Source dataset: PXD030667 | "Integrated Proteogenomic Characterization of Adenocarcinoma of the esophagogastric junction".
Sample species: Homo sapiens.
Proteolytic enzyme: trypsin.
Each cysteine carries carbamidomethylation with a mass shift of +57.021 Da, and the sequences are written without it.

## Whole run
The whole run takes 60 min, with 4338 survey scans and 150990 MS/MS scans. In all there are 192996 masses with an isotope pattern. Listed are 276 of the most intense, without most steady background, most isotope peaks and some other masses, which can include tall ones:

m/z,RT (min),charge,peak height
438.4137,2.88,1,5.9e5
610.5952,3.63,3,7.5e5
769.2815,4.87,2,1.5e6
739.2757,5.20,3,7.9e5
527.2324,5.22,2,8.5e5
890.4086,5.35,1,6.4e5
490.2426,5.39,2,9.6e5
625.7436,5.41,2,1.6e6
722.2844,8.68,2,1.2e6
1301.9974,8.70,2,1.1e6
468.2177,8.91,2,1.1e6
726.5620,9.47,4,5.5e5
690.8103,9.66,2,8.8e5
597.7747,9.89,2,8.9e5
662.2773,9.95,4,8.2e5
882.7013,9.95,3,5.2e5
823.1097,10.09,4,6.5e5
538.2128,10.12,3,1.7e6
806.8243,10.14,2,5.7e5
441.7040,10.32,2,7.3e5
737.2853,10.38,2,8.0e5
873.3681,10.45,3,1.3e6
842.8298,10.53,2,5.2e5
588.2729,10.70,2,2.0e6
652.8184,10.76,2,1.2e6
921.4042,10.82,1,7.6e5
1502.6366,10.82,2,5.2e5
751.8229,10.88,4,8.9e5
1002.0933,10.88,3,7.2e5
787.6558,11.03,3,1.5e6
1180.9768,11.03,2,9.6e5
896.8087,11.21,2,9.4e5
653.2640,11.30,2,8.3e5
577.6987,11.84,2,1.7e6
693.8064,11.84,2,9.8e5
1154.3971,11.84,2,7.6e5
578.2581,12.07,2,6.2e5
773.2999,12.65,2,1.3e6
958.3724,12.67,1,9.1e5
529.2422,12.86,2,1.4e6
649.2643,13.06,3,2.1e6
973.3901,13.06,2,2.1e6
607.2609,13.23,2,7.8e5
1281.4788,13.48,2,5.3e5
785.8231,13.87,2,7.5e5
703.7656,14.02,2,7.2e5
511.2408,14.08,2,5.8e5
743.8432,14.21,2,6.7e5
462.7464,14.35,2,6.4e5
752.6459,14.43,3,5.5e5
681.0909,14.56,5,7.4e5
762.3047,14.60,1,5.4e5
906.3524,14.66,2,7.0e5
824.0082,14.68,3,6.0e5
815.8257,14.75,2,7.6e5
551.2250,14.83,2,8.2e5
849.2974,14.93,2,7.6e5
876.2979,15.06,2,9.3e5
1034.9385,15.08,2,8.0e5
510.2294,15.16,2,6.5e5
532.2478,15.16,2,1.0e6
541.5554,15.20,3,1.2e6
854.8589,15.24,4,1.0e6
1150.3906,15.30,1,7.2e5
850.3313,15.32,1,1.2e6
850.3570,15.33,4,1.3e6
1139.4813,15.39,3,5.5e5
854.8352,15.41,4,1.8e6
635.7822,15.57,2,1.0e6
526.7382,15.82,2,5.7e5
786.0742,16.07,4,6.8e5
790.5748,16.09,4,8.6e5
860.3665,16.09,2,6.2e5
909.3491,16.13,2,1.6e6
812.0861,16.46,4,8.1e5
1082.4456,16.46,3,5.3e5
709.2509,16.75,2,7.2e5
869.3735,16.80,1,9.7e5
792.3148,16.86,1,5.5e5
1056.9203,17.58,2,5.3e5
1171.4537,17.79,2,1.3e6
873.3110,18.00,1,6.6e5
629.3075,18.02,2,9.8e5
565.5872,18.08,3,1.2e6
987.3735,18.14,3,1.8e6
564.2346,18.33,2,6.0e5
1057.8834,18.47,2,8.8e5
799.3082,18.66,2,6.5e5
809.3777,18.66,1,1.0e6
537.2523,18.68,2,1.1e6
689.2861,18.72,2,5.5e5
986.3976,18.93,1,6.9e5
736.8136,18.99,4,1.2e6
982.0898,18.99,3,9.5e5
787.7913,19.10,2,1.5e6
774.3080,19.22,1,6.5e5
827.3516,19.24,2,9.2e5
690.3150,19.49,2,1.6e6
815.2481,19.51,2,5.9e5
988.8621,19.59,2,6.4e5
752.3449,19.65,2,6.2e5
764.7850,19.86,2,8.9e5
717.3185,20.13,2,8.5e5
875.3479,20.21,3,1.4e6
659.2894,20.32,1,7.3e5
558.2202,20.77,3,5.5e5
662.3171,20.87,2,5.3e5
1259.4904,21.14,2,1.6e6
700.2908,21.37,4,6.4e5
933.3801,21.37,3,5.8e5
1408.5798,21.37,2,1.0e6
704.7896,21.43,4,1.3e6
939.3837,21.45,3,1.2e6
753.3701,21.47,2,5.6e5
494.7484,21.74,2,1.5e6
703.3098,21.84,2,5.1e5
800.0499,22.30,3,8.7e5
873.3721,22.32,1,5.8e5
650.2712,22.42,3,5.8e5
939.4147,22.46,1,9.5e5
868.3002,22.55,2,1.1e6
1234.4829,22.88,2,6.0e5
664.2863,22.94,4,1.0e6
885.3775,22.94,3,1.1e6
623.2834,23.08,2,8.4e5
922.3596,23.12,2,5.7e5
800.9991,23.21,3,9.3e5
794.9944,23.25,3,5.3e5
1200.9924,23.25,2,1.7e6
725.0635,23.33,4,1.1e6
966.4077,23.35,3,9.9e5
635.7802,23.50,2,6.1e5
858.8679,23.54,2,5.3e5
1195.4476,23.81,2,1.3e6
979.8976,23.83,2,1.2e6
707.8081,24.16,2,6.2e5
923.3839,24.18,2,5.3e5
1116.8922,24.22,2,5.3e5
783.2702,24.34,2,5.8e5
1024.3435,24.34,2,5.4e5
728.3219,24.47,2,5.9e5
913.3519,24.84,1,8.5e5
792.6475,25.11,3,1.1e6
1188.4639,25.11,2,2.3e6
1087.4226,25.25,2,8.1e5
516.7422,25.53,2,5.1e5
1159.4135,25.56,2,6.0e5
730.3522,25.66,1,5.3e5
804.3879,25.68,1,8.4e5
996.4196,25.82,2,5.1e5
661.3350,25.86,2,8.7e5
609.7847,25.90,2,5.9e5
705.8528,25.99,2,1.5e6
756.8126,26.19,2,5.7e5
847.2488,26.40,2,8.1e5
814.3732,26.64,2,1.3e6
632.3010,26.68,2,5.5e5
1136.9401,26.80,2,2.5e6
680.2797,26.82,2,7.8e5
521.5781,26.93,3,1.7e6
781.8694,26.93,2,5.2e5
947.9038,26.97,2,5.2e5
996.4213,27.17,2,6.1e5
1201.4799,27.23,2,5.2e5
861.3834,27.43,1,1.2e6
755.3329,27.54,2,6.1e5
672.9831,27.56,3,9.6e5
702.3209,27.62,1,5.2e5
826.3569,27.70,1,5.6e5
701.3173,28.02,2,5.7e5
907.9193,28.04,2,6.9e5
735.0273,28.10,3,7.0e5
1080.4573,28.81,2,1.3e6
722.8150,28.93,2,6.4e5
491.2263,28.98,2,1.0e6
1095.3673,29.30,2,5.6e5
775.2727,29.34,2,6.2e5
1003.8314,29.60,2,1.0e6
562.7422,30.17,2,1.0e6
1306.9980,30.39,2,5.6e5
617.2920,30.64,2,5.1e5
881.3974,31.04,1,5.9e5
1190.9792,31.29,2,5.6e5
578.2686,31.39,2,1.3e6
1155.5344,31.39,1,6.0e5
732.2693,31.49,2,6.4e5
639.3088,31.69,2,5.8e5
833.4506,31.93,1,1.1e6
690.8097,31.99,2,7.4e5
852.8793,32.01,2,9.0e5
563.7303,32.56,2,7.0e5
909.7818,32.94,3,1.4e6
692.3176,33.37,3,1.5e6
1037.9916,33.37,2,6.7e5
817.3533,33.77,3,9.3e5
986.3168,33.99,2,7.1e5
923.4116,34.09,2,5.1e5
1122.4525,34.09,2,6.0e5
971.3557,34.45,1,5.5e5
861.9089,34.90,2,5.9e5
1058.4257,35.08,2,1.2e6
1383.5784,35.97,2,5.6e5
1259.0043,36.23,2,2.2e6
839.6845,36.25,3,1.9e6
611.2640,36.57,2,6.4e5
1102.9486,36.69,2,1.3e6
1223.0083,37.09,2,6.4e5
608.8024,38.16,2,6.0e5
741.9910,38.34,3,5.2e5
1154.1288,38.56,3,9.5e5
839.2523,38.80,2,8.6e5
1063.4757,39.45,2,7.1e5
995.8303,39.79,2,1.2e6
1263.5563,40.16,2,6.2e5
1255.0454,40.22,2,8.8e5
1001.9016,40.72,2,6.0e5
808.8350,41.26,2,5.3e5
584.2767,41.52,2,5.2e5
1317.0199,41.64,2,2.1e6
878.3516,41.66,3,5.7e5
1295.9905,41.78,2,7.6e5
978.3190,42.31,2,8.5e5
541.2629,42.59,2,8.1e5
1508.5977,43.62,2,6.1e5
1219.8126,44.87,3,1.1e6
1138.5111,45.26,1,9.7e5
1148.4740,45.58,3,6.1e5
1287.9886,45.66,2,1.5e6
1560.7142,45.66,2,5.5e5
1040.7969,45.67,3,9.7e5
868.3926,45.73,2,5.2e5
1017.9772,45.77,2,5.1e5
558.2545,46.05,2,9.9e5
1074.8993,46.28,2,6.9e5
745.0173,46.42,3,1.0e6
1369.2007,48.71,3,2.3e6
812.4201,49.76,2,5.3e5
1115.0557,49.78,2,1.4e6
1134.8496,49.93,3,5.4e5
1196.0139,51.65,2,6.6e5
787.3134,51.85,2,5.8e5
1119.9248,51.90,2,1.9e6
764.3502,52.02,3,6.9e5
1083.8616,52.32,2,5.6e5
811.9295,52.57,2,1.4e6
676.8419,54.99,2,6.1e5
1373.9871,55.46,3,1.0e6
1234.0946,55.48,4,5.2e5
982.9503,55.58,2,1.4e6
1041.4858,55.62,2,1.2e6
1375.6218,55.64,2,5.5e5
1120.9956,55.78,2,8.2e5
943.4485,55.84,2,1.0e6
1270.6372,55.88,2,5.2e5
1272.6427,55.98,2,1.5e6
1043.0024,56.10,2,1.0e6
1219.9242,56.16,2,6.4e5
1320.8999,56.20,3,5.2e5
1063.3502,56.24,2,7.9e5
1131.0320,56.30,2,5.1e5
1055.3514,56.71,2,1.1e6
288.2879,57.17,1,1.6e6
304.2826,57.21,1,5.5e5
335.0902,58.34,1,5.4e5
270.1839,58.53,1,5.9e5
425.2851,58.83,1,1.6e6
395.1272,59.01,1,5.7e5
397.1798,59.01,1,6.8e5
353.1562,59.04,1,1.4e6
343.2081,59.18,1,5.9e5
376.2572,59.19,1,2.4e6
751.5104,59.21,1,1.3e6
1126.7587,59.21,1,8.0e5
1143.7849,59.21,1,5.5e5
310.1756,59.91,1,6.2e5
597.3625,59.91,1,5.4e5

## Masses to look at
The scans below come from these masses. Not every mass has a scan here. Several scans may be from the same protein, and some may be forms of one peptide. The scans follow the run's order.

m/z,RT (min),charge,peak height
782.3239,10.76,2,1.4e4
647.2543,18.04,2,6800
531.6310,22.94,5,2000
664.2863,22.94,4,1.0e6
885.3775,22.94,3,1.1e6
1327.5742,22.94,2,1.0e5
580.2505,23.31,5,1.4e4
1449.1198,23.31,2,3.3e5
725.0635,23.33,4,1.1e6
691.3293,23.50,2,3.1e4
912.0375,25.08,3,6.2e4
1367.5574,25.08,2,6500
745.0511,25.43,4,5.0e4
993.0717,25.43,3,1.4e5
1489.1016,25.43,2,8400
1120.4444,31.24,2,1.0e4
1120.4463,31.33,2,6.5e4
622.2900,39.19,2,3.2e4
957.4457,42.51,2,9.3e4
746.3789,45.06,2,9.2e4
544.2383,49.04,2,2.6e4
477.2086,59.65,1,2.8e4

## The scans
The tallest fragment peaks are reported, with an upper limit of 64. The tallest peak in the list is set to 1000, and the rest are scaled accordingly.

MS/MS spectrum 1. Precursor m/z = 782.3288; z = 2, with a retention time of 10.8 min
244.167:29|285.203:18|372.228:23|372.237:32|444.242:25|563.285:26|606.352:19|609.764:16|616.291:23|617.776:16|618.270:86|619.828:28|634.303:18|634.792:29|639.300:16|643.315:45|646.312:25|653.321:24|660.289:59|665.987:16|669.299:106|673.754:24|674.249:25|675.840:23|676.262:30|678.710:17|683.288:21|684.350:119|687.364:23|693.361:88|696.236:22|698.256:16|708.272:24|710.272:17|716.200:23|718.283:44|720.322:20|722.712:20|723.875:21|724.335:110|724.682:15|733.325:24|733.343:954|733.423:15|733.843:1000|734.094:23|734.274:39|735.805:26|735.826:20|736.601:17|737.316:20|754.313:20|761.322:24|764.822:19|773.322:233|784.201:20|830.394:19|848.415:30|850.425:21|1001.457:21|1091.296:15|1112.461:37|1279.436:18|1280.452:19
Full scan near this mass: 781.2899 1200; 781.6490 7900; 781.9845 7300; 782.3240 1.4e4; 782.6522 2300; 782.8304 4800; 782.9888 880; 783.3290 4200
Candidate sequences: no peptide assigned

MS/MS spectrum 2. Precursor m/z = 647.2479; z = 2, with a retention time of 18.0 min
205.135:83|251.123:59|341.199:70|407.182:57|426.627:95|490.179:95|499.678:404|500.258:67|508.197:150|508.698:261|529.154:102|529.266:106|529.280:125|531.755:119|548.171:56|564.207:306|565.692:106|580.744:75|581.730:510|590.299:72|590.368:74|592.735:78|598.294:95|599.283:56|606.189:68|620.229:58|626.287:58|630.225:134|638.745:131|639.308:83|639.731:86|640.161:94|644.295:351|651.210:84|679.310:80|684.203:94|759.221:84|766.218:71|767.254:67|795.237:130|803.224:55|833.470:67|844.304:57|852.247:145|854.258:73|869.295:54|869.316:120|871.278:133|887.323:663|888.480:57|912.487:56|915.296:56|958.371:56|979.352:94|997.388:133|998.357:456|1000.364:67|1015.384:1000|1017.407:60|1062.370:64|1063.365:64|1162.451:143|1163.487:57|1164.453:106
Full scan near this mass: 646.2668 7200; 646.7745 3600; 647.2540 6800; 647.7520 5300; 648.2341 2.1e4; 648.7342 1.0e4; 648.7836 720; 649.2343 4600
Candidate sequences: {"MFQY[Phospho]DSTHGK": 0.99}
Assigned peaks:
251.12: a2
341.20: y3
407.18: b3
499.68: y8-NH3 2+
508.20: y8 2+
529.27: y5
565.69: b9-NH3 2+
581.73: y9 2+
626.29: y6-H2O
638.75: parent-NH3 2+
644.30: y6
852.25: b6
869.32: y7-H2O
887.32: y7
997.39: y8-H2O
998.36: y8-NH3
1015.38: y8
1162.45: y9

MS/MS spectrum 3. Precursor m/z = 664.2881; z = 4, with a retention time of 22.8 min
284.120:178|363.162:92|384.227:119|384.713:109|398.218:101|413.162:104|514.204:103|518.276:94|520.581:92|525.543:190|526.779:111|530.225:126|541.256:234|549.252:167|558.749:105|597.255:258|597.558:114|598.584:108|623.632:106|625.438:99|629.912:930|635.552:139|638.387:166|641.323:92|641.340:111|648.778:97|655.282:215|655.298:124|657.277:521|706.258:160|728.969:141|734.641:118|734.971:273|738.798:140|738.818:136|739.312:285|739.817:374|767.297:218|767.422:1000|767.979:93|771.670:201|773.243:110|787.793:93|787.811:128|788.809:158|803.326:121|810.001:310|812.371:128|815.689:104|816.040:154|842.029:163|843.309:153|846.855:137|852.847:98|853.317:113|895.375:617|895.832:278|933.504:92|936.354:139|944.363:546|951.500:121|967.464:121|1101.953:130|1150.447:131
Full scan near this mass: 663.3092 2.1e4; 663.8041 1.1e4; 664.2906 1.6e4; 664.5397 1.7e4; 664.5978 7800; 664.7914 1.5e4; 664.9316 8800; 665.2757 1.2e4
Candidate sequences: {"LLKPGEEPSEYTDEEDT[Phospho]KDHNK": 0.80, "LLKPGEEPSEYT[Phospho]DEEDTKDHNK": 0.20}
Positional isomers that this scan does not fully resolve.
Assigned peaks (best match):
398.22: y3
525.54: y12 3+
549.25: y9-H3PO4 2+
597.56: y14 3+
629.91: y15 3+
638.39: b6
641.34: y5
657.28: y11-H3PO4 2+
738.82: y12-H3PO4 2+
767.30: y19 3+
767.42: b7
787.81: y12 2+
803.33: y13-H3PO4 2+
810.00: y20 3+
843.31: y13-H2O 2+
846.86: y14-H3PO4 2+
895.38: y15-H3PO4 2+
895.83: y14 2+
933.50: b9-H2O
944.36: y15 2+
951.50: b9
1150.45: y19 2+

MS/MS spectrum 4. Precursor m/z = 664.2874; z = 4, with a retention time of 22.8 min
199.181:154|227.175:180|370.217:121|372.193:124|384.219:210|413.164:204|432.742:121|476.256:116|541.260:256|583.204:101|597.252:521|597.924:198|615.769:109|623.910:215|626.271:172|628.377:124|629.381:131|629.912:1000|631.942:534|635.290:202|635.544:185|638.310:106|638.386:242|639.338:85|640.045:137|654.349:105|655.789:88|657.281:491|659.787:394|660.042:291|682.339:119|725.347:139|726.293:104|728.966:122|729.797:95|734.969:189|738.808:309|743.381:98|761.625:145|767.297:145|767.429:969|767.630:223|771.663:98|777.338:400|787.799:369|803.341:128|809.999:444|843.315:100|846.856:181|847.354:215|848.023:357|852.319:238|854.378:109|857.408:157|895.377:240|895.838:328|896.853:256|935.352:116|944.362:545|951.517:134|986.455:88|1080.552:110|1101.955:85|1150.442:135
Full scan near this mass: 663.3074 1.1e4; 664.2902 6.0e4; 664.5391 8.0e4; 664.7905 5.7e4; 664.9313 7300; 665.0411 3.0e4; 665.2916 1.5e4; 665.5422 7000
Candidate sequences: {"LLKPGEEPSEYT[Phospho]DEEDTKDHNK": 0.98}
Assigned peaks:
199.18: a2
227.18: b2
384.22: b7 2+
413.16: internal PGEE
432.74: b8 2+
476.26: b9 2+
597.25: internal PGEEPS
615.77: y10 2+
629.91: y15 3+
638.39: b6
657.28: y11-H3PO4 2+
659.79: parent-H2O 4+
660.04: parent-NH3 4+
725.35: y6-NH3
738.81: y12-H3PO4 2+
767.30: y19 3+
767.43: b7
767.63: y19 3+ isotope
787.80: y12 2+
803.34: y13-H3PO4 2+
810.00: y20 3+
843.32: y13-H2O 2+
846.86: y14-H3PO4 2+
847.35: y14-H3PO4 2+ isotope
852.32: y13 2+
857.41: y7
895.38: y15-H3PO4 2+
895.84: y14 2+
935.35: y15-H2O 2+
944.36: y15 2+
951.52: b9
986.46: y8
1080.55: b10
1150.44: y19 2+

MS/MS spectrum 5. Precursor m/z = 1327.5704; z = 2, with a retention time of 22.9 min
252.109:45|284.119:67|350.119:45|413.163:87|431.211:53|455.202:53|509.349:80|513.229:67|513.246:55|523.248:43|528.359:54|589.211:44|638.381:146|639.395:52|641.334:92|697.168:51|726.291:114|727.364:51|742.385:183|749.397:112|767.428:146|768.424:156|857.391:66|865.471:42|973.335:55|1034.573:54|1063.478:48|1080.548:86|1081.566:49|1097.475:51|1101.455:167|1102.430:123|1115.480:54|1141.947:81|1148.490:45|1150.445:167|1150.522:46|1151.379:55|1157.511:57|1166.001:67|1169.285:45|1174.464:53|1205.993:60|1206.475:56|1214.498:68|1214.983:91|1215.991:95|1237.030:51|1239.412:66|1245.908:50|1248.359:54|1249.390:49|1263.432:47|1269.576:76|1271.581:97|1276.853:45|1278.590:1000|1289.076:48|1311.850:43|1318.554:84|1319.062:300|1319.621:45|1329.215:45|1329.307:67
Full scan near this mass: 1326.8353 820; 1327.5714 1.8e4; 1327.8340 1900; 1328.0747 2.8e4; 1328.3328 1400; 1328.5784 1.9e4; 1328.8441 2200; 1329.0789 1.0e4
Same neutral mass as scan 4, in a different charge state and at about the same time. Shared peaks include scan 4's b6, b7, b10 and y19 2+.
Candidate sequences: {"LLKPGEEPSEYT[Phospho]DEEDTKDHNK": 0.60, "LLKPGEEPS[Phospho]EYTDEEDTKDHNK": 0.25}
Positional isomers that this scan does not fully resolve.
Assigned peaks (best match):
252.11: internal HN
413.16: internal PGEE
509.35: b5
513.25: y4
638.38: b6
641.33: y5
742.39: y6
767.43: b7
1080.55: b10
1097.48: y9-H2O
1101.46: y19-H3PO4 2+
1115.48: y9
1141.95: y19-NH3 2+
1150.45: y19 2+
1205.99: y20-NH3 2+
1214.50: y20 2+
1278.59: parent-H3PO4 2+
1318.55: parent-H2O 2+
1319.06: parent-NH3 2+

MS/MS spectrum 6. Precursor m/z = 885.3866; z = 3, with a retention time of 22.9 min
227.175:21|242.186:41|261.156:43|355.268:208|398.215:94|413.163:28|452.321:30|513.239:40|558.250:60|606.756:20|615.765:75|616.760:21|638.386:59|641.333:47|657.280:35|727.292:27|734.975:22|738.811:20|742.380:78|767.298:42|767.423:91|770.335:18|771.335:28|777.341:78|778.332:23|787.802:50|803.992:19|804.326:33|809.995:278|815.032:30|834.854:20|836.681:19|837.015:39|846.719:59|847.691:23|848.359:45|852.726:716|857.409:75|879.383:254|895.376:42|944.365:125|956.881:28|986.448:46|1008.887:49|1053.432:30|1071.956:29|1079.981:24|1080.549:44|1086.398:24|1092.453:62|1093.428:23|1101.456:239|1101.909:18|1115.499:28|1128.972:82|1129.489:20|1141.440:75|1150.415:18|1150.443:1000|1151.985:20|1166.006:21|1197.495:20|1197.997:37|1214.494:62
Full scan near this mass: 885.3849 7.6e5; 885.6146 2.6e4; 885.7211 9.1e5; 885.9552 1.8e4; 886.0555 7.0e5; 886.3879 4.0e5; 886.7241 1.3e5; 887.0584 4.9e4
Same neutral mass as scan 4, in a different charge state and at about the same time. Recurring here: that scan's y7, y8, y10 2+, y12 2+, y15 2+, y19 2+, y19 3+ and y20 3+.
Candidate sequences: {"LLKPGEEPSEYT[Phospho]DEEDTKDHNK": 0.99}
Assigned peaks:
227.18: b2
242.19: internal LK
261.16: y2
355.27: b3
398.22: y3
413.16: internal PGEE
452.32: b4
513.24: y4
558.25: y9 2+
606.76: y10-H2O 2+
615.77: y10 2+
638.39: b6
641.33: y5
657.28: y11-H3PO4 2+
738.81: y12-H3PO4 2+
742.38: y6
767.30: y19 3+
767.42: b7
770.34: b13 2+
787.80: y12 2+
810.00: y20 3+
834.85: b14 2+
847.69: y21 3+
852.73: parent-H3PO4 3+
857.41: y7
879.38: parent-H2O 3+
895.38: y15-H3PO4 2+
944.37: y15 2+
956.88: b16 2+
986.45: y8
1008.89: y16 2+
1079.98: b19-H3PO4 2+
1080.55: b10
1101.46: y19-H3PO4 2+
1101.91: y18 2+
1115.50: y9
1128.97: b19 2+
1141.44: y19-H2O 2+
1150.44: y19 2+
1197.50: b20 2+
1198.00: b20 2+ isotope
1214.49: y20 2+

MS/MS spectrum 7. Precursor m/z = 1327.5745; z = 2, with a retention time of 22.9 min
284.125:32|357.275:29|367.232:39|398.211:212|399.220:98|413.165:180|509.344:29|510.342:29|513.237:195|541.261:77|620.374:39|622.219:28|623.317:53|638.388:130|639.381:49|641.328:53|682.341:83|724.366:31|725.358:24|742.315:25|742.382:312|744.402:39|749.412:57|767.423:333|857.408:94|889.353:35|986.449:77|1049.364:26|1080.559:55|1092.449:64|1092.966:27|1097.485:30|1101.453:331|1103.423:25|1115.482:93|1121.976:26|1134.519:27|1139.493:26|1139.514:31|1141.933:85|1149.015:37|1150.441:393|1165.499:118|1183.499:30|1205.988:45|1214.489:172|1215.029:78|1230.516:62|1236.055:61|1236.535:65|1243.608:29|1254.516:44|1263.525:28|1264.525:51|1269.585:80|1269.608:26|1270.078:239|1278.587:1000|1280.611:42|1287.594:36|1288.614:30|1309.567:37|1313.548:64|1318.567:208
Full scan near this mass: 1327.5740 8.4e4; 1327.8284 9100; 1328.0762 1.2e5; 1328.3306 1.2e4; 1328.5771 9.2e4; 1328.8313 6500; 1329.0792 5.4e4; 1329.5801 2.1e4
Same neutral mass as scan 6, at another charge and at about the same time. The peaks in common include scan 6's y4, y5, y6, y7, y8, y9, y19 2+ and y20 2+.
Candidate sequences: {"LLKPGEEPSEYT[Phospho]DEEDTKDHNK": 0.95}
Assigned peaks:
284.13: internal PGE
398.21: y3
413.17: internal PGEE
509.34: b5
513.24: y4
620.37: b6-H2O
623.32: y5-H2O
638.39: b6
641.33: y5
724.37: y6-H2O
725.36: y6-NH3
742.38: y6
749.41: b7-H2O
767.42: b7
857.41: y7
986.45: y8
1080.56: b10
1097.49: y9-H2O
1101.45: y19-H3PO4 2+
1115.48: y9
1141.93: y19-NH3 2+
1150.44: y19 2+
1165.50: y20-H3PO4 2+
1205.99: y20-NH3 2+
1214.49: y20 2+
1230.52: y10
1243.61: b11
1254.52: b21 2+
1278.59: parent-H3PO4 2+
1313.55: y11-H3PO4
1318.57: parent-H2O 2+

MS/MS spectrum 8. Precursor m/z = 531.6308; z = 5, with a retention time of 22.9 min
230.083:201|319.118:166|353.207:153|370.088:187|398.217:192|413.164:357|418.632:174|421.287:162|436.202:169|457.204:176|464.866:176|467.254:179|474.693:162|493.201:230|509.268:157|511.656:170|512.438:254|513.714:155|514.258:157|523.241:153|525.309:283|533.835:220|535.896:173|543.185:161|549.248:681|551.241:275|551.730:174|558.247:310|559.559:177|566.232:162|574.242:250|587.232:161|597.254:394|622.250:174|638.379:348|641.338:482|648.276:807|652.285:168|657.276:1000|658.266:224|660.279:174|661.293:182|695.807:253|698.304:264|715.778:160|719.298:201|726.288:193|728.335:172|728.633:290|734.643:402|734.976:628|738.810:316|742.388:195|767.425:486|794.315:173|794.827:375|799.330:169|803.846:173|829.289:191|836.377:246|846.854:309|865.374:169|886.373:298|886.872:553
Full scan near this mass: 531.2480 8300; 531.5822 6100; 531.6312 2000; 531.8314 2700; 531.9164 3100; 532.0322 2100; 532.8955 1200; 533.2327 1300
The same neutral mass as scan 7, in a different charge state and at about the same time. Recurring here: scan 7's b6, b7, y3, y5 and y6.
Candidate sequences: {"LLKPGEEPSEYT[Phospho]DEEDTKDHNK": 0.70, "LLKPGEEPS[Phospho]EYTDEEDTKDHNK": 0.10, "LLKPGEEPSEYTDEEDT[Phospho]KDHNK": 0.05}
Positional isomers that this scan does not fully resolve.
Assigned peaks (best match):
398.22: y3
413.16: internal PGEE
467.25: b9-H2O 2+
549.25: y9-H2O 2+
558.25: y9 2+
597.25: internal PGEEPS
638.38: b6
641.34: y5
657.28: y11-H3PO4 2+
738.81: y12-H3PO4 2+
742.39: y6
767.43: b7
846.85: y14-H3PO4 2+

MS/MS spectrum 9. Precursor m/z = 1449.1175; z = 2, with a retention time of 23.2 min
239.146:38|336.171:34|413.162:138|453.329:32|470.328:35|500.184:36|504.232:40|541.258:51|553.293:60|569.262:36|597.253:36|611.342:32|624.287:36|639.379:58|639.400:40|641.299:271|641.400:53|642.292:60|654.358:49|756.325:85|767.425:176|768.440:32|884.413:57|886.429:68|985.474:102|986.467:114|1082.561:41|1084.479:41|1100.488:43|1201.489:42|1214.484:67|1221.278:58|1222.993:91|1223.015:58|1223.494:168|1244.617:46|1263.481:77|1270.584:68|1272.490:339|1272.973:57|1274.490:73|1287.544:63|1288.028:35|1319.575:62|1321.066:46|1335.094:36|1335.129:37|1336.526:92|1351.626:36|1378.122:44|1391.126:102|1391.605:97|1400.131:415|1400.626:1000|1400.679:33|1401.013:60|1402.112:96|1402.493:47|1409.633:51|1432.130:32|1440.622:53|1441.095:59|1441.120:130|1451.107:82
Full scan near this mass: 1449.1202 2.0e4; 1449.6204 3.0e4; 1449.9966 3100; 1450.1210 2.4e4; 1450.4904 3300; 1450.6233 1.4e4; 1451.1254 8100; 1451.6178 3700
Candidate sequences: {"LLKPGEEPS[Phospho]EYTDEEDTKDHNKQD": 0.45, "LLKPGEEPSEYT[Phospho]DEEDTKDHNKQD": 0.40}
Positional isomers that this scan does not fully resolve.
Assigned peaks (best match):
413.16: internal PGEE
504.23: y4
641.30: y5
756.33: y6
767.43: b7
884.41: y7
985.47: y8
1100.49: y9
1222.99: y21-H3PO4 2+
1223.49: y21-H3PO4 2+ isotope
1263.48: y21-NH3 2+
1400.13: parent-H3PO4 2+
1400.63: parent-H3PO4 2+ isotope
1440.62: parent-NH3 2+
1441.12: parent-NH3 2+ isotope

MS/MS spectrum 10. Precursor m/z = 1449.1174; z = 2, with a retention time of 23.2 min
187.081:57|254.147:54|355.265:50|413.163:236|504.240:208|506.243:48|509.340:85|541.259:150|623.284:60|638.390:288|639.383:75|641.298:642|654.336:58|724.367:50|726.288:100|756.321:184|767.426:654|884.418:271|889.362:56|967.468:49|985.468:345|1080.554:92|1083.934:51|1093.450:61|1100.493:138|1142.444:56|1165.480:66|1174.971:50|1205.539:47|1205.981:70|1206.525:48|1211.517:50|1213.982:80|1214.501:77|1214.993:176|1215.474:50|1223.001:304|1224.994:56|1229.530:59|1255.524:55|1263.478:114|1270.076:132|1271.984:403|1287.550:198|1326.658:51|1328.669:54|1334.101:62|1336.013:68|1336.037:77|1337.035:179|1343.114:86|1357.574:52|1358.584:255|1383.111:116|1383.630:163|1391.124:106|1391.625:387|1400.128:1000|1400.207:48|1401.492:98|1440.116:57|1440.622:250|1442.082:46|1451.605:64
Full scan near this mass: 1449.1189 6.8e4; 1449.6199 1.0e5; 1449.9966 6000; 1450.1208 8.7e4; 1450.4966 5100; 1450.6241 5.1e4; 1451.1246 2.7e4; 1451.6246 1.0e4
Relative to scan 6, the neutral mass is about 243.08 Da heavier. Recurring here: scan 6's b3, b6, b7 and b10. Moved by the same mass: that scan's y2 to 504.24 (y4 here), y3 to 641.30 (y5 here), y4 to 756.32 (y6 here), y5 to 884.42 (y7 here), y6 to 985.47 (y8 here).
Candidate sequences: {"LLKPGEEPSEYT[Phospho]DEEDTKDHNKQD": 0.85, "LLKPGEEPS[Phospho]EYTDEEDTKDHNKQD": 0.10}
Positional isomers that this scan does not fully resolve.
Assigned peaks (best match):
355.27: b3
413.16: internal PGEE
504.24: y4
509.34: b5
623.28: y5-H2O
638.39: b6
641.30: y5
756.32: y6
767.43: b7
884.42: y7
985.47: y8
1080.55: b10
1100.49: y9
1205.54: b21-H3PO4 2+
1211.52: y10-H2O
1223.00: y21-H3PO4 2+
1229.53: y10
1263.48: y21-NH3 2+
1271.98: y21 2+
1326.66: b12-H3PO4
1336.04: y22 2+
1358.58: y11
1400.13: parent-H3PO4 2+
1440.12: parent-H2O 2+

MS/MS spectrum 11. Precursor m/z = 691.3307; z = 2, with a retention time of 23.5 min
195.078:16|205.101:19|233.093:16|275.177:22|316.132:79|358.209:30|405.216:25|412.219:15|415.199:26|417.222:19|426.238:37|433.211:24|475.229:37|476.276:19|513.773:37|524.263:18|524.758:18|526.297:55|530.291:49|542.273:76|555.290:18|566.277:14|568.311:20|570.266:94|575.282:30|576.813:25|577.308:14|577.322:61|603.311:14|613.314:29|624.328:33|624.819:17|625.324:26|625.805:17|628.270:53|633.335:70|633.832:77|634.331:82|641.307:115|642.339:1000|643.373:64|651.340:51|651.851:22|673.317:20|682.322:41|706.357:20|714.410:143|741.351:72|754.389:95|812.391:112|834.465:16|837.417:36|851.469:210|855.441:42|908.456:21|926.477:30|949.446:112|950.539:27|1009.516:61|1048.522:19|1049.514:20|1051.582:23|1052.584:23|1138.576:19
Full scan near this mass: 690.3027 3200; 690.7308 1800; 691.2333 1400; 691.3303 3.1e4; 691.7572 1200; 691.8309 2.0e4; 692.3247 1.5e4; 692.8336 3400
Candidate sequences: {"MTTVHAITAT[Phospho]QK": 0.99}
Assigned peaks:
205.10: a2
233.09: b2
316.13: b3-H2O
358.21: y3-H3PO4
405.22: a4
415.20: b4-H2O
426.24: y8-H3PO4 2+
433.21: b4
475.23: y8 2+
524.76: y9 2+
526.30: y10-H3PO4 2+
530.29: y5-H3PO4
542.27: a5
566.28: y10-H2O 2+
570.27: b5
575.28: y10 2+
576.81: y11-H3PO4 2+
613.31: a6
625.81: y11 2+
628.27: y5
641.31: b6
642.34: parent-H3PO4 2+
643.37: y6-H3PO4
682.32: parent-H2O 2+
714.41: y7-H3PO4
741.35: y6
754.39: b7
812.39: y7
837.42: b8-H2O
851.47: y8-H3PO4
855.44: b8
908.46: b9-H2O
926.48: b9
949.45: y8
950.54: y9-H3PO4
1009.52: b10-H3PO4
1048.52: y9
1051.58: y10-H3PO4
1052.58: y10-H3PO4 isotope

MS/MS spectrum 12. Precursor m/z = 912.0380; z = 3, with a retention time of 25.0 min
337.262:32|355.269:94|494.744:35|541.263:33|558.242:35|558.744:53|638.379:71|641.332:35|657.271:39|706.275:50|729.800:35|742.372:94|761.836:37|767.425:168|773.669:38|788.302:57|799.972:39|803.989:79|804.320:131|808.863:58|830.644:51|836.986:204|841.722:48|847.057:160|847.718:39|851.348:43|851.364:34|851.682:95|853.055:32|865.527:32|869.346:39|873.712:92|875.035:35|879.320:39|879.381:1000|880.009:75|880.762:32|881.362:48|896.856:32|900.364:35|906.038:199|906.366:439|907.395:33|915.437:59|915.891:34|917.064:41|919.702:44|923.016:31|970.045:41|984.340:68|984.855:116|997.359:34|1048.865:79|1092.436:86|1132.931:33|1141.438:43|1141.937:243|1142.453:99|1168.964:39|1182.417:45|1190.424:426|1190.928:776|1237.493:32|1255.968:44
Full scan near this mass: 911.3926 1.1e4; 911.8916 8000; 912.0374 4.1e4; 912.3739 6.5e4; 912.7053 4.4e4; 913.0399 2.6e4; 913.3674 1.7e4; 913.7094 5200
Compared with scan 6, the neutral mass is about 79.95 Da heavier. Recurring here: scan 6's b3, b6, b7, y5, y6 and y9 2+. Shifted by that mass, divided by the ion's charge: scan 6's b19 2+ to 1168.96, b20 2+ to 1237.49, y15 2+ to 984.34, y16 2+ to 1048.87, y19 2+ to 1190.42.
Candidate sequences: {"LLKPGEEPS[Phospho]EYT[Phospho]DEEDTKDHNK": 0.55, "LLKPGEEPSEY[Phospho]T[Phospho]DEEDTKDHNK": 0.15, "LLKPGEEPS[Phospho]EY[Phospho]TDEEDTKDHNK": 0.10}
Positional isomers that this scan does not fully resolve.
Assigned peaks (best match):
337.26: b3-H2O
355.27: b3
558.24: y9 2+
638.38: b6
641.33: y5
657.27: y11-H3PO4 2+
706.28: y11 2+
742.37: y6
767.43: b7
879.38: parent-H3PO4 3+
906.04: parent-H2O 3+
906.37: parent-NH3 3+
984.34: y15 2+
1048.87: y16 2+
1141.44: y19-H3PO4 2+
1168.96: b19 2+
1190.42: y19 2+
1190.93: y19 2+ isotope
1237.49: b20 2+

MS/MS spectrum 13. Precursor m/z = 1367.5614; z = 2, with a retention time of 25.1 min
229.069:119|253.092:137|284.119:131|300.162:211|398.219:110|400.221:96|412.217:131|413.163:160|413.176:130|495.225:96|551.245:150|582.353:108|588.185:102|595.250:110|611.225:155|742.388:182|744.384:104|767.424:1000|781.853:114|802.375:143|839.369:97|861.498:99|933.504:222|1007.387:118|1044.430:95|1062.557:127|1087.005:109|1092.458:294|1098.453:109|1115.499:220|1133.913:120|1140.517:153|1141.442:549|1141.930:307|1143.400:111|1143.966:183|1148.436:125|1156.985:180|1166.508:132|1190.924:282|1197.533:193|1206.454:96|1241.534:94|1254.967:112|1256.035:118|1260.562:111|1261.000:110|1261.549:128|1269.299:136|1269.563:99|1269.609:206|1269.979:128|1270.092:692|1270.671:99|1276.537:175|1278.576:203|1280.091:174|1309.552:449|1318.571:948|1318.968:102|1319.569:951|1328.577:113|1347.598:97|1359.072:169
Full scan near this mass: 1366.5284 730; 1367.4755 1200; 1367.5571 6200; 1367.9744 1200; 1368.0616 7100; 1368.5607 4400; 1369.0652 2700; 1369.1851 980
Candidate sequences: {"LLKPGEEPS[Phospho]EY[Phospho]TDEEDTKDHNK": 0.45, "LLKPGEEPS[Phospho]EYT[Phospho]DEEDTKDHNK": 0.40}
Positional isomers that this scan does not fully resolve.
Assigned peaks (best match):
398.22: y3
412.22: internal KPGE
495.23: y4-H2O
742.39: y6
767.42: b7
933.50: b9-H3PO4
1062.56: b10-H3PO4
1098.45: y9-NH3
1115.50: y9
1141.44: y19-H3PO4 2+
1318.57: parent-H3PO4 2+
1359.07: parent-NH3 2+

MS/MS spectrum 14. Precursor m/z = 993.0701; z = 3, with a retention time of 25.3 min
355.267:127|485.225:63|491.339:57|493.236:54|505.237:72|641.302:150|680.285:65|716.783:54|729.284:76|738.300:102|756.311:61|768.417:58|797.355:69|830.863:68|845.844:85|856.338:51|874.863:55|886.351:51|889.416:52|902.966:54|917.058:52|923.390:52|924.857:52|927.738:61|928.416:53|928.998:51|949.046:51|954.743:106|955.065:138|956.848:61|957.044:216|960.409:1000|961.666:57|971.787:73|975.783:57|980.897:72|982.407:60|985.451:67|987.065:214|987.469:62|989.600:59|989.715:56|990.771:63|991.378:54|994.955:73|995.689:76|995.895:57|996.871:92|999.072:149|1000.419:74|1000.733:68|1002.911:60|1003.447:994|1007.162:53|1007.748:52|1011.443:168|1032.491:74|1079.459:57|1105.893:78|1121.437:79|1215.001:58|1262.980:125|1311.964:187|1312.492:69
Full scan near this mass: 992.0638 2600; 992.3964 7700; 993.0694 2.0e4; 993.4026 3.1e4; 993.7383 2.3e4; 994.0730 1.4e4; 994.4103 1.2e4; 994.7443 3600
Candidate sequences: {"LLKPGEEPS[Phospho]EY[Phospho]TDEEDTKDHNKQD": 0.25, "LLKPGEEPS[Phospho]EYT[Phospho]DEEDTKDHNKQD": 0.20, "LLKPGEEPSEY[Phospho]T[Phospho]DEEDTKDHNKQD": 0.15}
Positional isomers that this scan does not fully resolve.
Assigned peaks (best match):
355.27: b3
491.34: b5-H2O
493.24: y8 2+
641.30: y5
960.41: parent-H3PO4 3+
985.45: y8
987.07: parent-H2O 3+
996.87: b16 2+
1105.89: y17 2+
1121.44: y18-H3PO4 2+
1262.98: y21-H3PO4 2+
1311.96: y21 2+

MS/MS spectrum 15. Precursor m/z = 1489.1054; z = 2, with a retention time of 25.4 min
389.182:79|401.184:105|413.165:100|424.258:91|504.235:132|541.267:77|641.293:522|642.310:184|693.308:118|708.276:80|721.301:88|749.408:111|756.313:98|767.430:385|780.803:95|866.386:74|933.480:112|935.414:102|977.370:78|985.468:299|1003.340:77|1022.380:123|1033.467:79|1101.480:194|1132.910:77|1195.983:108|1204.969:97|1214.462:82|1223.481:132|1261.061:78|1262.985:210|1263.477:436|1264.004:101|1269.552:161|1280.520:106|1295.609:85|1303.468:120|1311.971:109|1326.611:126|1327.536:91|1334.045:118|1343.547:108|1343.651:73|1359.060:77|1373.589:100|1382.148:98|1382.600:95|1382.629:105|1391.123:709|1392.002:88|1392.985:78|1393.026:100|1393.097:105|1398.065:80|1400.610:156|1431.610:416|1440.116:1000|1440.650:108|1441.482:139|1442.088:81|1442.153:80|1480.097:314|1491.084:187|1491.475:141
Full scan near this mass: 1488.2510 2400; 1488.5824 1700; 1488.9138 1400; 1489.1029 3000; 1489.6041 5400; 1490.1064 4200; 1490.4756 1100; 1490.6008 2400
Candidate sequences: {"LLKPGEEPS[Phospho]EYT[Phospho]DEEDTKDHNKQD": 0.40, "LLKPGEEPS[Phospho]EY[Phospho]TDEEDTKDHNKQD": 0.30, "LLKPGEEPSEY[Phospho]T[Phospho]DEEDTKDHNKQD": 0.20}
Positional isomers that this scan does not fully resolve.
Assigned peaks (best match):
413.17: internal PGEE
504.24: y4
641.29: y5
749.41: b7-H2O
756.31: y6
767.43: b7
933.48: b9-H3PO4
985.47: y8
1214.46: y20-H3PO4 2+
1262.99: y21-H3PO4 2+
1263.48: y21-H3PO4 2+ isotope
1303.47: y21-NH3 2+
1311.97: y21 2+
1373.59: b23-H3PO4 2+
1440.12: parent-H3PO4 2+
1480.10: parent-H2O 2+

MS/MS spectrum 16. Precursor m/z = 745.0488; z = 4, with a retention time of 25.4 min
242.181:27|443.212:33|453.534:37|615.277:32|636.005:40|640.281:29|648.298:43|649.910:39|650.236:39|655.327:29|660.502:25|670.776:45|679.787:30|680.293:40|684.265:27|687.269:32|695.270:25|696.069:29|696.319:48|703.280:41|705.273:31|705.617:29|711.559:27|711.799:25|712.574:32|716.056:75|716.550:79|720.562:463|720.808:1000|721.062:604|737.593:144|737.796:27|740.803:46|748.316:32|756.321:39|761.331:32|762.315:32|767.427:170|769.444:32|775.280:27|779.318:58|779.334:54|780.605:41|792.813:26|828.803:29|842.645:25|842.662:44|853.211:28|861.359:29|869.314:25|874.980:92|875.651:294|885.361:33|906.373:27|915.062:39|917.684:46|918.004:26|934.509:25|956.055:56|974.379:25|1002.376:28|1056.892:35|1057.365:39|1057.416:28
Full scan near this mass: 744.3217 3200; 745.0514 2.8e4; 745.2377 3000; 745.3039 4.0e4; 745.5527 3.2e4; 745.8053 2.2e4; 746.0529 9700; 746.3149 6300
Candidate sequences: {"LLKPGEEPS[Phospho]EYT[Phospho]DEEDTKDHNKQD": 0.35, "LLKPGEEPS[Phospho]EY[Phospho]TDEEDTKDHNKQD": 0.35, "LLKPGEEPSEY[Phospho]T[Phospho]DEEDTKDHNKQD": 0.10, "LLKPGEEPS[Phospho]EYTDEEDT[Phospho]KDHNKQD": 0.05}
Positional isomers that this scan does not fully resolve.
Assigned peaks (best match):
453.53: y11 3+
615.28: y10 2+
679.79: y11 2+
680.29: y11 2+ isotope
720.56: parent-H3PO4 4+
720.81: parent-H3PO4 4+ isotope
721.06: parent-H3PO4 4+ 2nd isotope
737.59: y17 3+
740.80: parent-NH3 4+
756.32: y6
761.33: b13-H3PO4 2+
767.43: b7
780.61: y18 3+
842.65: y20 3+
874.98: y21 3+
917.68: y22 3+
1056.89: y17-H3PO4 2+
1057.37: y16 2+

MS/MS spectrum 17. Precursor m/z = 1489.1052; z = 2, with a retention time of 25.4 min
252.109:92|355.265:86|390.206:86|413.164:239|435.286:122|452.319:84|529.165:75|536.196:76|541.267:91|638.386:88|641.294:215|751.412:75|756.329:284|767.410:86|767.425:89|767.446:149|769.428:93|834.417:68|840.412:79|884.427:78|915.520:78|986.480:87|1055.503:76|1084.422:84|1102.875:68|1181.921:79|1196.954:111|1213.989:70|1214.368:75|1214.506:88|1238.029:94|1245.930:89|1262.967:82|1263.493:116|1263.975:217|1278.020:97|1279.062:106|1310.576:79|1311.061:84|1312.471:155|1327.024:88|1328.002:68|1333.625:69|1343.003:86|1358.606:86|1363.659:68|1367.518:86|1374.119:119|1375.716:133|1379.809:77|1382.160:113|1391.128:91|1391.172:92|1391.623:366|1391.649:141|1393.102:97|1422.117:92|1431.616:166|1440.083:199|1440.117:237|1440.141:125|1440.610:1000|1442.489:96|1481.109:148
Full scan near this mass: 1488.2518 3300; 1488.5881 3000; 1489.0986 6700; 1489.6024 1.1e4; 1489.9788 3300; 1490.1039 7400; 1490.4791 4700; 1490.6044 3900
Candidate sequences: {"LLKPGEEPS[Phospho]EYT[Phospho]DEEDTKDHNKQD": 0.20, "LLKPGEEPSEYT[Phospho]DEEDT[Phospho]KDHNKQD": 0.15, "LLKPGEEPS[Phospho]EYTDEEDT[Phospho]KDHNKQD": 0.15, "LLKPGEEPS[Phospho]EY[Phospho]TDEEDTKDHNKQD": 0.15}
Positional isomers that this scan does not fully resolve.
Assigned peaks (best match):
355.27: b3
452.32: b4
638.39: b6
641.29: y5
756.33: y6
767.43: b7
884.43: y7
1262.97: y21-H3PO4 2+
1327.02: y22-H3PO4 2+
1358.61: y11
1367.52: y22-NH3 2+
1440.12: parent-H3PO4 2+

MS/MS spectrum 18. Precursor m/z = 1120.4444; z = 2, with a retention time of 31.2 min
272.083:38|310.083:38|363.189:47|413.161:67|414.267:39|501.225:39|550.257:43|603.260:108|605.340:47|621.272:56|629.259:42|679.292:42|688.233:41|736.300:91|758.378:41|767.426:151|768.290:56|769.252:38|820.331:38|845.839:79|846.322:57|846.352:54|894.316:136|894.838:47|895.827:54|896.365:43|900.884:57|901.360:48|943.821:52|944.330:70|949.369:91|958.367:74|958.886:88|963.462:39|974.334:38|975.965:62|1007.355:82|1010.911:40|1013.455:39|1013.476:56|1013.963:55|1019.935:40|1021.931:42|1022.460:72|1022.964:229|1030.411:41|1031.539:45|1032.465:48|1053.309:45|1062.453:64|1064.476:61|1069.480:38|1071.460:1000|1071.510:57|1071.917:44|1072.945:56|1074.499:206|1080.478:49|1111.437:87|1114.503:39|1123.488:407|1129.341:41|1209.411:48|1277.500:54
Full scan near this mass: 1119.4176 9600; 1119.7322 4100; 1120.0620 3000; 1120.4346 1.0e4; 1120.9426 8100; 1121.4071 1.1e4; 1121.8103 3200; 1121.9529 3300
Candidate sequences: {"LLKPGEEPS[Phospho]EYT[Phospho]DEEDTK": 0.60, "LLKPGEEPS[Phospho]EY[Phospho]TDEEDTK": 0.25}
Positional isomers that this scan does not fully resolve.
Assigned peaks (best match):
363.19: y3
603.26: y5-H2O
621.27: y5
736.30: y6
767.43: b7
894.32: y15-H3PO4 2+
958.37: y16-H3PO4 2+
1007.36: y16 2+
1013.48: b9-H2O
1071.46: parent-H3PO4 2+
1111.44: parent-H2O 2+
1209.41: y9

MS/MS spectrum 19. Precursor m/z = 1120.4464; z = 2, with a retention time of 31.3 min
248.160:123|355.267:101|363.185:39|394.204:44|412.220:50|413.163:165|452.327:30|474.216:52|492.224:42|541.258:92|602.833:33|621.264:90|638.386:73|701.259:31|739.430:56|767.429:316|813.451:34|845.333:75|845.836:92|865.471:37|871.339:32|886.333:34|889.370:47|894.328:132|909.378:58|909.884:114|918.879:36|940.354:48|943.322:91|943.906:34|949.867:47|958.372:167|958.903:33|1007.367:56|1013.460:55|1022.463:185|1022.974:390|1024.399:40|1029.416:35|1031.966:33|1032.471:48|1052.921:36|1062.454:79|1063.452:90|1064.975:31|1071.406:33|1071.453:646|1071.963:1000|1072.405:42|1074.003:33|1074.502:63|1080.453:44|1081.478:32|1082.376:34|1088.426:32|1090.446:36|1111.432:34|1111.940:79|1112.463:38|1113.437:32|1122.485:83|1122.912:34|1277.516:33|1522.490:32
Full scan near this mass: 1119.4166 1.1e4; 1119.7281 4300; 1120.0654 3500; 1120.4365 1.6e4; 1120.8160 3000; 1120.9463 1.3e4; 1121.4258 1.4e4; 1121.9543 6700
Compared with scan 4, the neutral mass is about 414.24 Da lighter. Shared peaks include that scan's b6 and b7. Shifted by that mass, divided by the ion's charge: that scan's y19 2+ to 943.32 (y15 2+ here).
Candidate sequences: {"LLKPGEEPS[Phospho]EYT[Phospho]DEEDTK": 0.65, "LLKPGEEPS[Phospho]EY[Phospho]TDEEDTK": 0.20, "LLKPGEEPSEY[Phospho]T[Phospho]DEEDTK": 0.15}
Positional isomers that this scan does not fully resolve.
Assigned peaks (best match):
248.16: y2
355.27: b3
363.19: y3
412.22: internal KPGE
413.16: internal PGEE
452.33: b4
474.22: y4-H2O
492.22: y4
621.26: y5
638.39: b6
739.43: a7
767.43: b7
894.33: y15-H3PO4 2+
943.32: y15 2+
958.37: y16-H3PO4 2+
1007.37: y16 2+
1013.46: b9-H2O
1071.45: parent-H3PO4 2+
1071.96: parent-H3PO4 2+ isotope
1111.43: parent-H2O 2+
1111.94: parent-NH3 2+

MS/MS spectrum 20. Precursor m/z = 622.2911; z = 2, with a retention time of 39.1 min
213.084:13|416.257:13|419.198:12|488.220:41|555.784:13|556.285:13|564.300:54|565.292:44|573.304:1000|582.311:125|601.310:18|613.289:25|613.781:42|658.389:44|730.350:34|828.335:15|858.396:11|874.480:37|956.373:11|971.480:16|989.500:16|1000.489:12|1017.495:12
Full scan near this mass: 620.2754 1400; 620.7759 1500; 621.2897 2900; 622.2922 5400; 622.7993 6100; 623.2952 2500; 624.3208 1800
Candidate sequences: {"RDFS[Phospho]LEQLR": 0.99}
Assigned peaks:
416.26: y3
419.20: b3
488.22: b4-H3PO4
573.30: parent-H3PO4 2+
601.31: b5-H3PO4
613.29: parent-H2O 2+
613.78: parent-NH3 2+
658.39: y5
730.35: b6-H3PO4
828.34: b6
858.40: b7-H3PO4
874.48: y7-H3PO4
956.37: b7
971.48: b8-H3PO4
989.50: y8-H3PO4

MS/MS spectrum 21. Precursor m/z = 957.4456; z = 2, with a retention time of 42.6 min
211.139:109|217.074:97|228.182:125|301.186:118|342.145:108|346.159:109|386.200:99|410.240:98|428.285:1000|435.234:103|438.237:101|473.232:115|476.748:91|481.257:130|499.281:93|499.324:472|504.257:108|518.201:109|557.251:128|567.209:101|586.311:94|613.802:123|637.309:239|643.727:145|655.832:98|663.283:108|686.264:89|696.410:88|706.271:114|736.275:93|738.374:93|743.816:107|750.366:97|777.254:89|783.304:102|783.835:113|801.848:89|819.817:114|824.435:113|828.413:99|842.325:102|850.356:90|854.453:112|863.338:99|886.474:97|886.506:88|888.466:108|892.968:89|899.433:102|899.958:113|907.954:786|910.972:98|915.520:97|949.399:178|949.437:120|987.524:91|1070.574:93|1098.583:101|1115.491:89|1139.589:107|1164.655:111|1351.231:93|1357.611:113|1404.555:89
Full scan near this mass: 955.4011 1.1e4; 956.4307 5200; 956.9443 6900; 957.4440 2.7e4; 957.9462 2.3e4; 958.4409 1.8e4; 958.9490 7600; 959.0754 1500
Candidate sequences: {"IISNASCT[Phospho]TNCLAPLAK": 0.65, "IISNAS[Phospho]CTTNCLAPLAK": 0.25, "IISNASCTT[Phospho]NCLAPLAK": 0.05}
Positional isomers that this scan does not fully resolve.
Assigned peaks (best match):
386.20: internal ISNA
410.24: b4-H2O
428.29: y4
435.23: y8-NH3 2+
499.28: b5
499.32: y5
586.31: b6
743.82: y13 2+
886.47: y8
987.52: y9
1070.57: y10-H3PO4

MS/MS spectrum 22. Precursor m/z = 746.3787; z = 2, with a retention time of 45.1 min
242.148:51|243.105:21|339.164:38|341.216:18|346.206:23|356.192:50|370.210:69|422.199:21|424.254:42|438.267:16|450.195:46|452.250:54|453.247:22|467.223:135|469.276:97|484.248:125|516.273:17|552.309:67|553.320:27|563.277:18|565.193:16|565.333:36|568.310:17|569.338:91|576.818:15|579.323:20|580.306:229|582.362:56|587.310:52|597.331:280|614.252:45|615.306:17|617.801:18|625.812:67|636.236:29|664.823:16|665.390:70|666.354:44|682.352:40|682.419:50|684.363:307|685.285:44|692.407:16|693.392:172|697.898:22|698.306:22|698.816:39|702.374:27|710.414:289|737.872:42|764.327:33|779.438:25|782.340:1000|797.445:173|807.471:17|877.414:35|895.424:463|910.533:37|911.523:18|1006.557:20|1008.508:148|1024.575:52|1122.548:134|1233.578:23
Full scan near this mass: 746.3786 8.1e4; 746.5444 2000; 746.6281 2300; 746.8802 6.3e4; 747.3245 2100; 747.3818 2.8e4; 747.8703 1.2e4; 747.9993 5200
Candidate sequences: {"GALQNIIPAS[Phospho]TGAAK": 0.70, "GALQNIIPAST[Phospho]GAAK": 0.30}
Positional isomers that this scan does not fully resolve.
Assigned peaks (best match):
242.15: b3
243.11: internal QN
341.22: internal NII
346.21: y4
356.19: internal LQN
370.21: b4
438.27: internal NIIP
467.22: b5-NH3
469.28: internal LQNI
484.25: b5
516.27: y6-H3PO4
569.34: a6
576.82: y12-H3PO4 2+
579.32: b6-H2O
580.31: b6-NH3
587.31: y7-H3PO4
597.33: b6
614.25: y6
625.81: y12 2+
682.35: y13 2+
682.42: a7
684.36: y8-H3PO4
685.29: y7
692.41: b7-H2O
693.39: b7-NH3
710.41: b7
737.87: parent-NH3 2+
764.33: y8-H2O
782.34: y8
797.45: y9-H3PO4
807.47: b8
877.41: y9-H2O
895.42: y9
910.53: y10-H3PO4
1008.51: y10
1024.58: y11-H3PO4
1122.55: y11
1233.58: y12-NH3

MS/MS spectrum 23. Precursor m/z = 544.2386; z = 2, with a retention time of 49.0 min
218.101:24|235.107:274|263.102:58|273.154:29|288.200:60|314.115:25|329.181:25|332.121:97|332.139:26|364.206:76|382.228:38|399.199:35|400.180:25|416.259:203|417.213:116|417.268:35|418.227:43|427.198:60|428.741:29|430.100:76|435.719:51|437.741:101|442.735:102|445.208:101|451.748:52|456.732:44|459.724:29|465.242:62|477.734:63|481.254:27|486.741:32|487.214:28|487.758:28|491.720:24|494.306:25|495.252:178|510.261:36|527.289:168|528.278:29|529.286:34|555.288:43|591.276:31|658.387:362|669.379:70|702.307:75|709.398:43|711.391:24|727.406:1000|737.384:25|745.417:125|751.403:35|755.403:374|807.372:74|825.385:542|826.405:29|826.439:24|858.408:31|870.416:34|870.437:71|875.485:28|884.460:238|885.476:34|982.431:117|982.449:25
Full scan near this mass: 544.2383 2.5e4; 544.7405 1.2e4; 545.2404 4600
Candidate sequences: {"DFS[Phospho]LEQLR": 0.99}
Assigned peaks:
235.11: a2
263.10: b2
273.15: y4 2+
288.20: y2
332.12: b3-H3PO4
364.21: y6-H3PO4 2+
416.26: y3
430.10: b3
437.74: y7-H3PO4 2+
445.21: b4-H3PO4
495.25: parent-H3PO4 2+
527.29: y4-H2O
528.28: y4-NH3
658.39: y5
702.31: b6-H3PO4
727.41: y6-H3PO4
807.37: y6-H2O
825.39: y6

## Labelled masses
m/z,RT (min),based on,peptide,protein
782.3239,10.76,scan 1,unknown,-
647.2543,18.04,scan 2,MFQY[Phospho]DSTHGK,GAPDH
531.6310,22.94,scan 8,LLKPGEEPSEYT[Phospho]DEEDTKDHNK (site uncertain),PGRMC2
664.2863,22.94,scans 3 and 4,LLKPGEEPSEYT[Phospho]DEEDTKDHNK,PGRMC2
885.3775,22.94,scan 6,LLKPGEEPSEYT[Phospho]DEEDTKDHNK,PGRMC2
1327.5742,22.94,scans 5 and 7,LLKPGEEPSEYT[Phospho]DEEDTKDHNK,PGRMC2
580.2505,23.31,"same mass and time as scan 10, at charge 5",LLKPGEEPSEYT[Phospho]DEEDTKDHNKQD (site uncertain),PGRMC2
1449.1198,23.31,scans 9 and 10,LLKPGEEPSEYT[Phospho]DEEDTKDHNKQD (site uncertain),PGRMC2
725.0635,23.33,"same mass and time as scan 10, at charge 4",LLKPGEEPSEYT[Phospho]DEEDTKDHNKQD (site uncertain),PGRMC2
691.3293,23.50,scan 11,MTTVHAITAT[Phospho]QK,GAPDH
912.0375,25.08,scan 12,LLKPGEEPS[Phospho]EYT[Phospho]DEEDTKDHNK (site uncertain),PGRMC2
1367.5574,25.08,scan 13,LLKPGEEPS[Phospho]EY[Phospho]TDEEDTKDHNK (site uncertain),PGRMC2
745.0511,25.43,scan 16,LLKPGEEPS[Phospho]EYT[Phospho]DEEDTKDHNKQD (site uncertain),PGRMC2
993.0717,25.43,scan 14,LLKPGEEPS[Phospho]EY[Phospho]TDEEDTKDHNKQD (only a guess),"PGRMC2, if the peptide is right"
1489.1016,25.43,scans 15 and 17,LLKPGEEPS[Phospho]EYT[Phospho]DEEDTKDHNKQD (site uncertain),PGRMC2
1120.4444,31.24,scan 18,LLKPGEEPS[Phospho]EYT[Phospho]DEEDTK (site uncertain),PGRMC2
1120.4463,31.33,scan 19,LLKPGEEPS[Phospho]EYT[Phospho]DEEDTK (site uncertain),PGRMC2
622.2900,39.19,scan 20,RDFS[Phospho]LEQLR,PGRMC2
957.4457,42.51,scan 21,IISNASCT[Phospho]TNCLAPLAK (site uncertain),GAPDH
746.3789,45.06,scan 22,GALQNIIPAS[Phospho]TGAAK (site uncertain),GAPDH
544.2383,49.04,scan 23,DFS[Phospho]LEQLR,PGRMC2
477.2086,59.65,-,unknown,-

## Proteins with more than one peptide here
- Scans 2, 11, 21 and 22: 4 peptides of Glyceraldehyde-3-phosphate dehydrogenase (GAPDH, P04406). These scans cover residues 46-55, 146-162, 175-186 and 201-215 of its 335 residues.
- Scans 3, 4, 5, 6, 7, 8, 9, 10, 12, 13, 15, 16, 18, 19, 20 and 23: 5 peptides of Membrane-associated progesterone receptor component 2 (PGRMC2, O15173). These scans cover residues 101-109 and 200-223 of its 223 residues. Scans 14 and 17 may belong here too.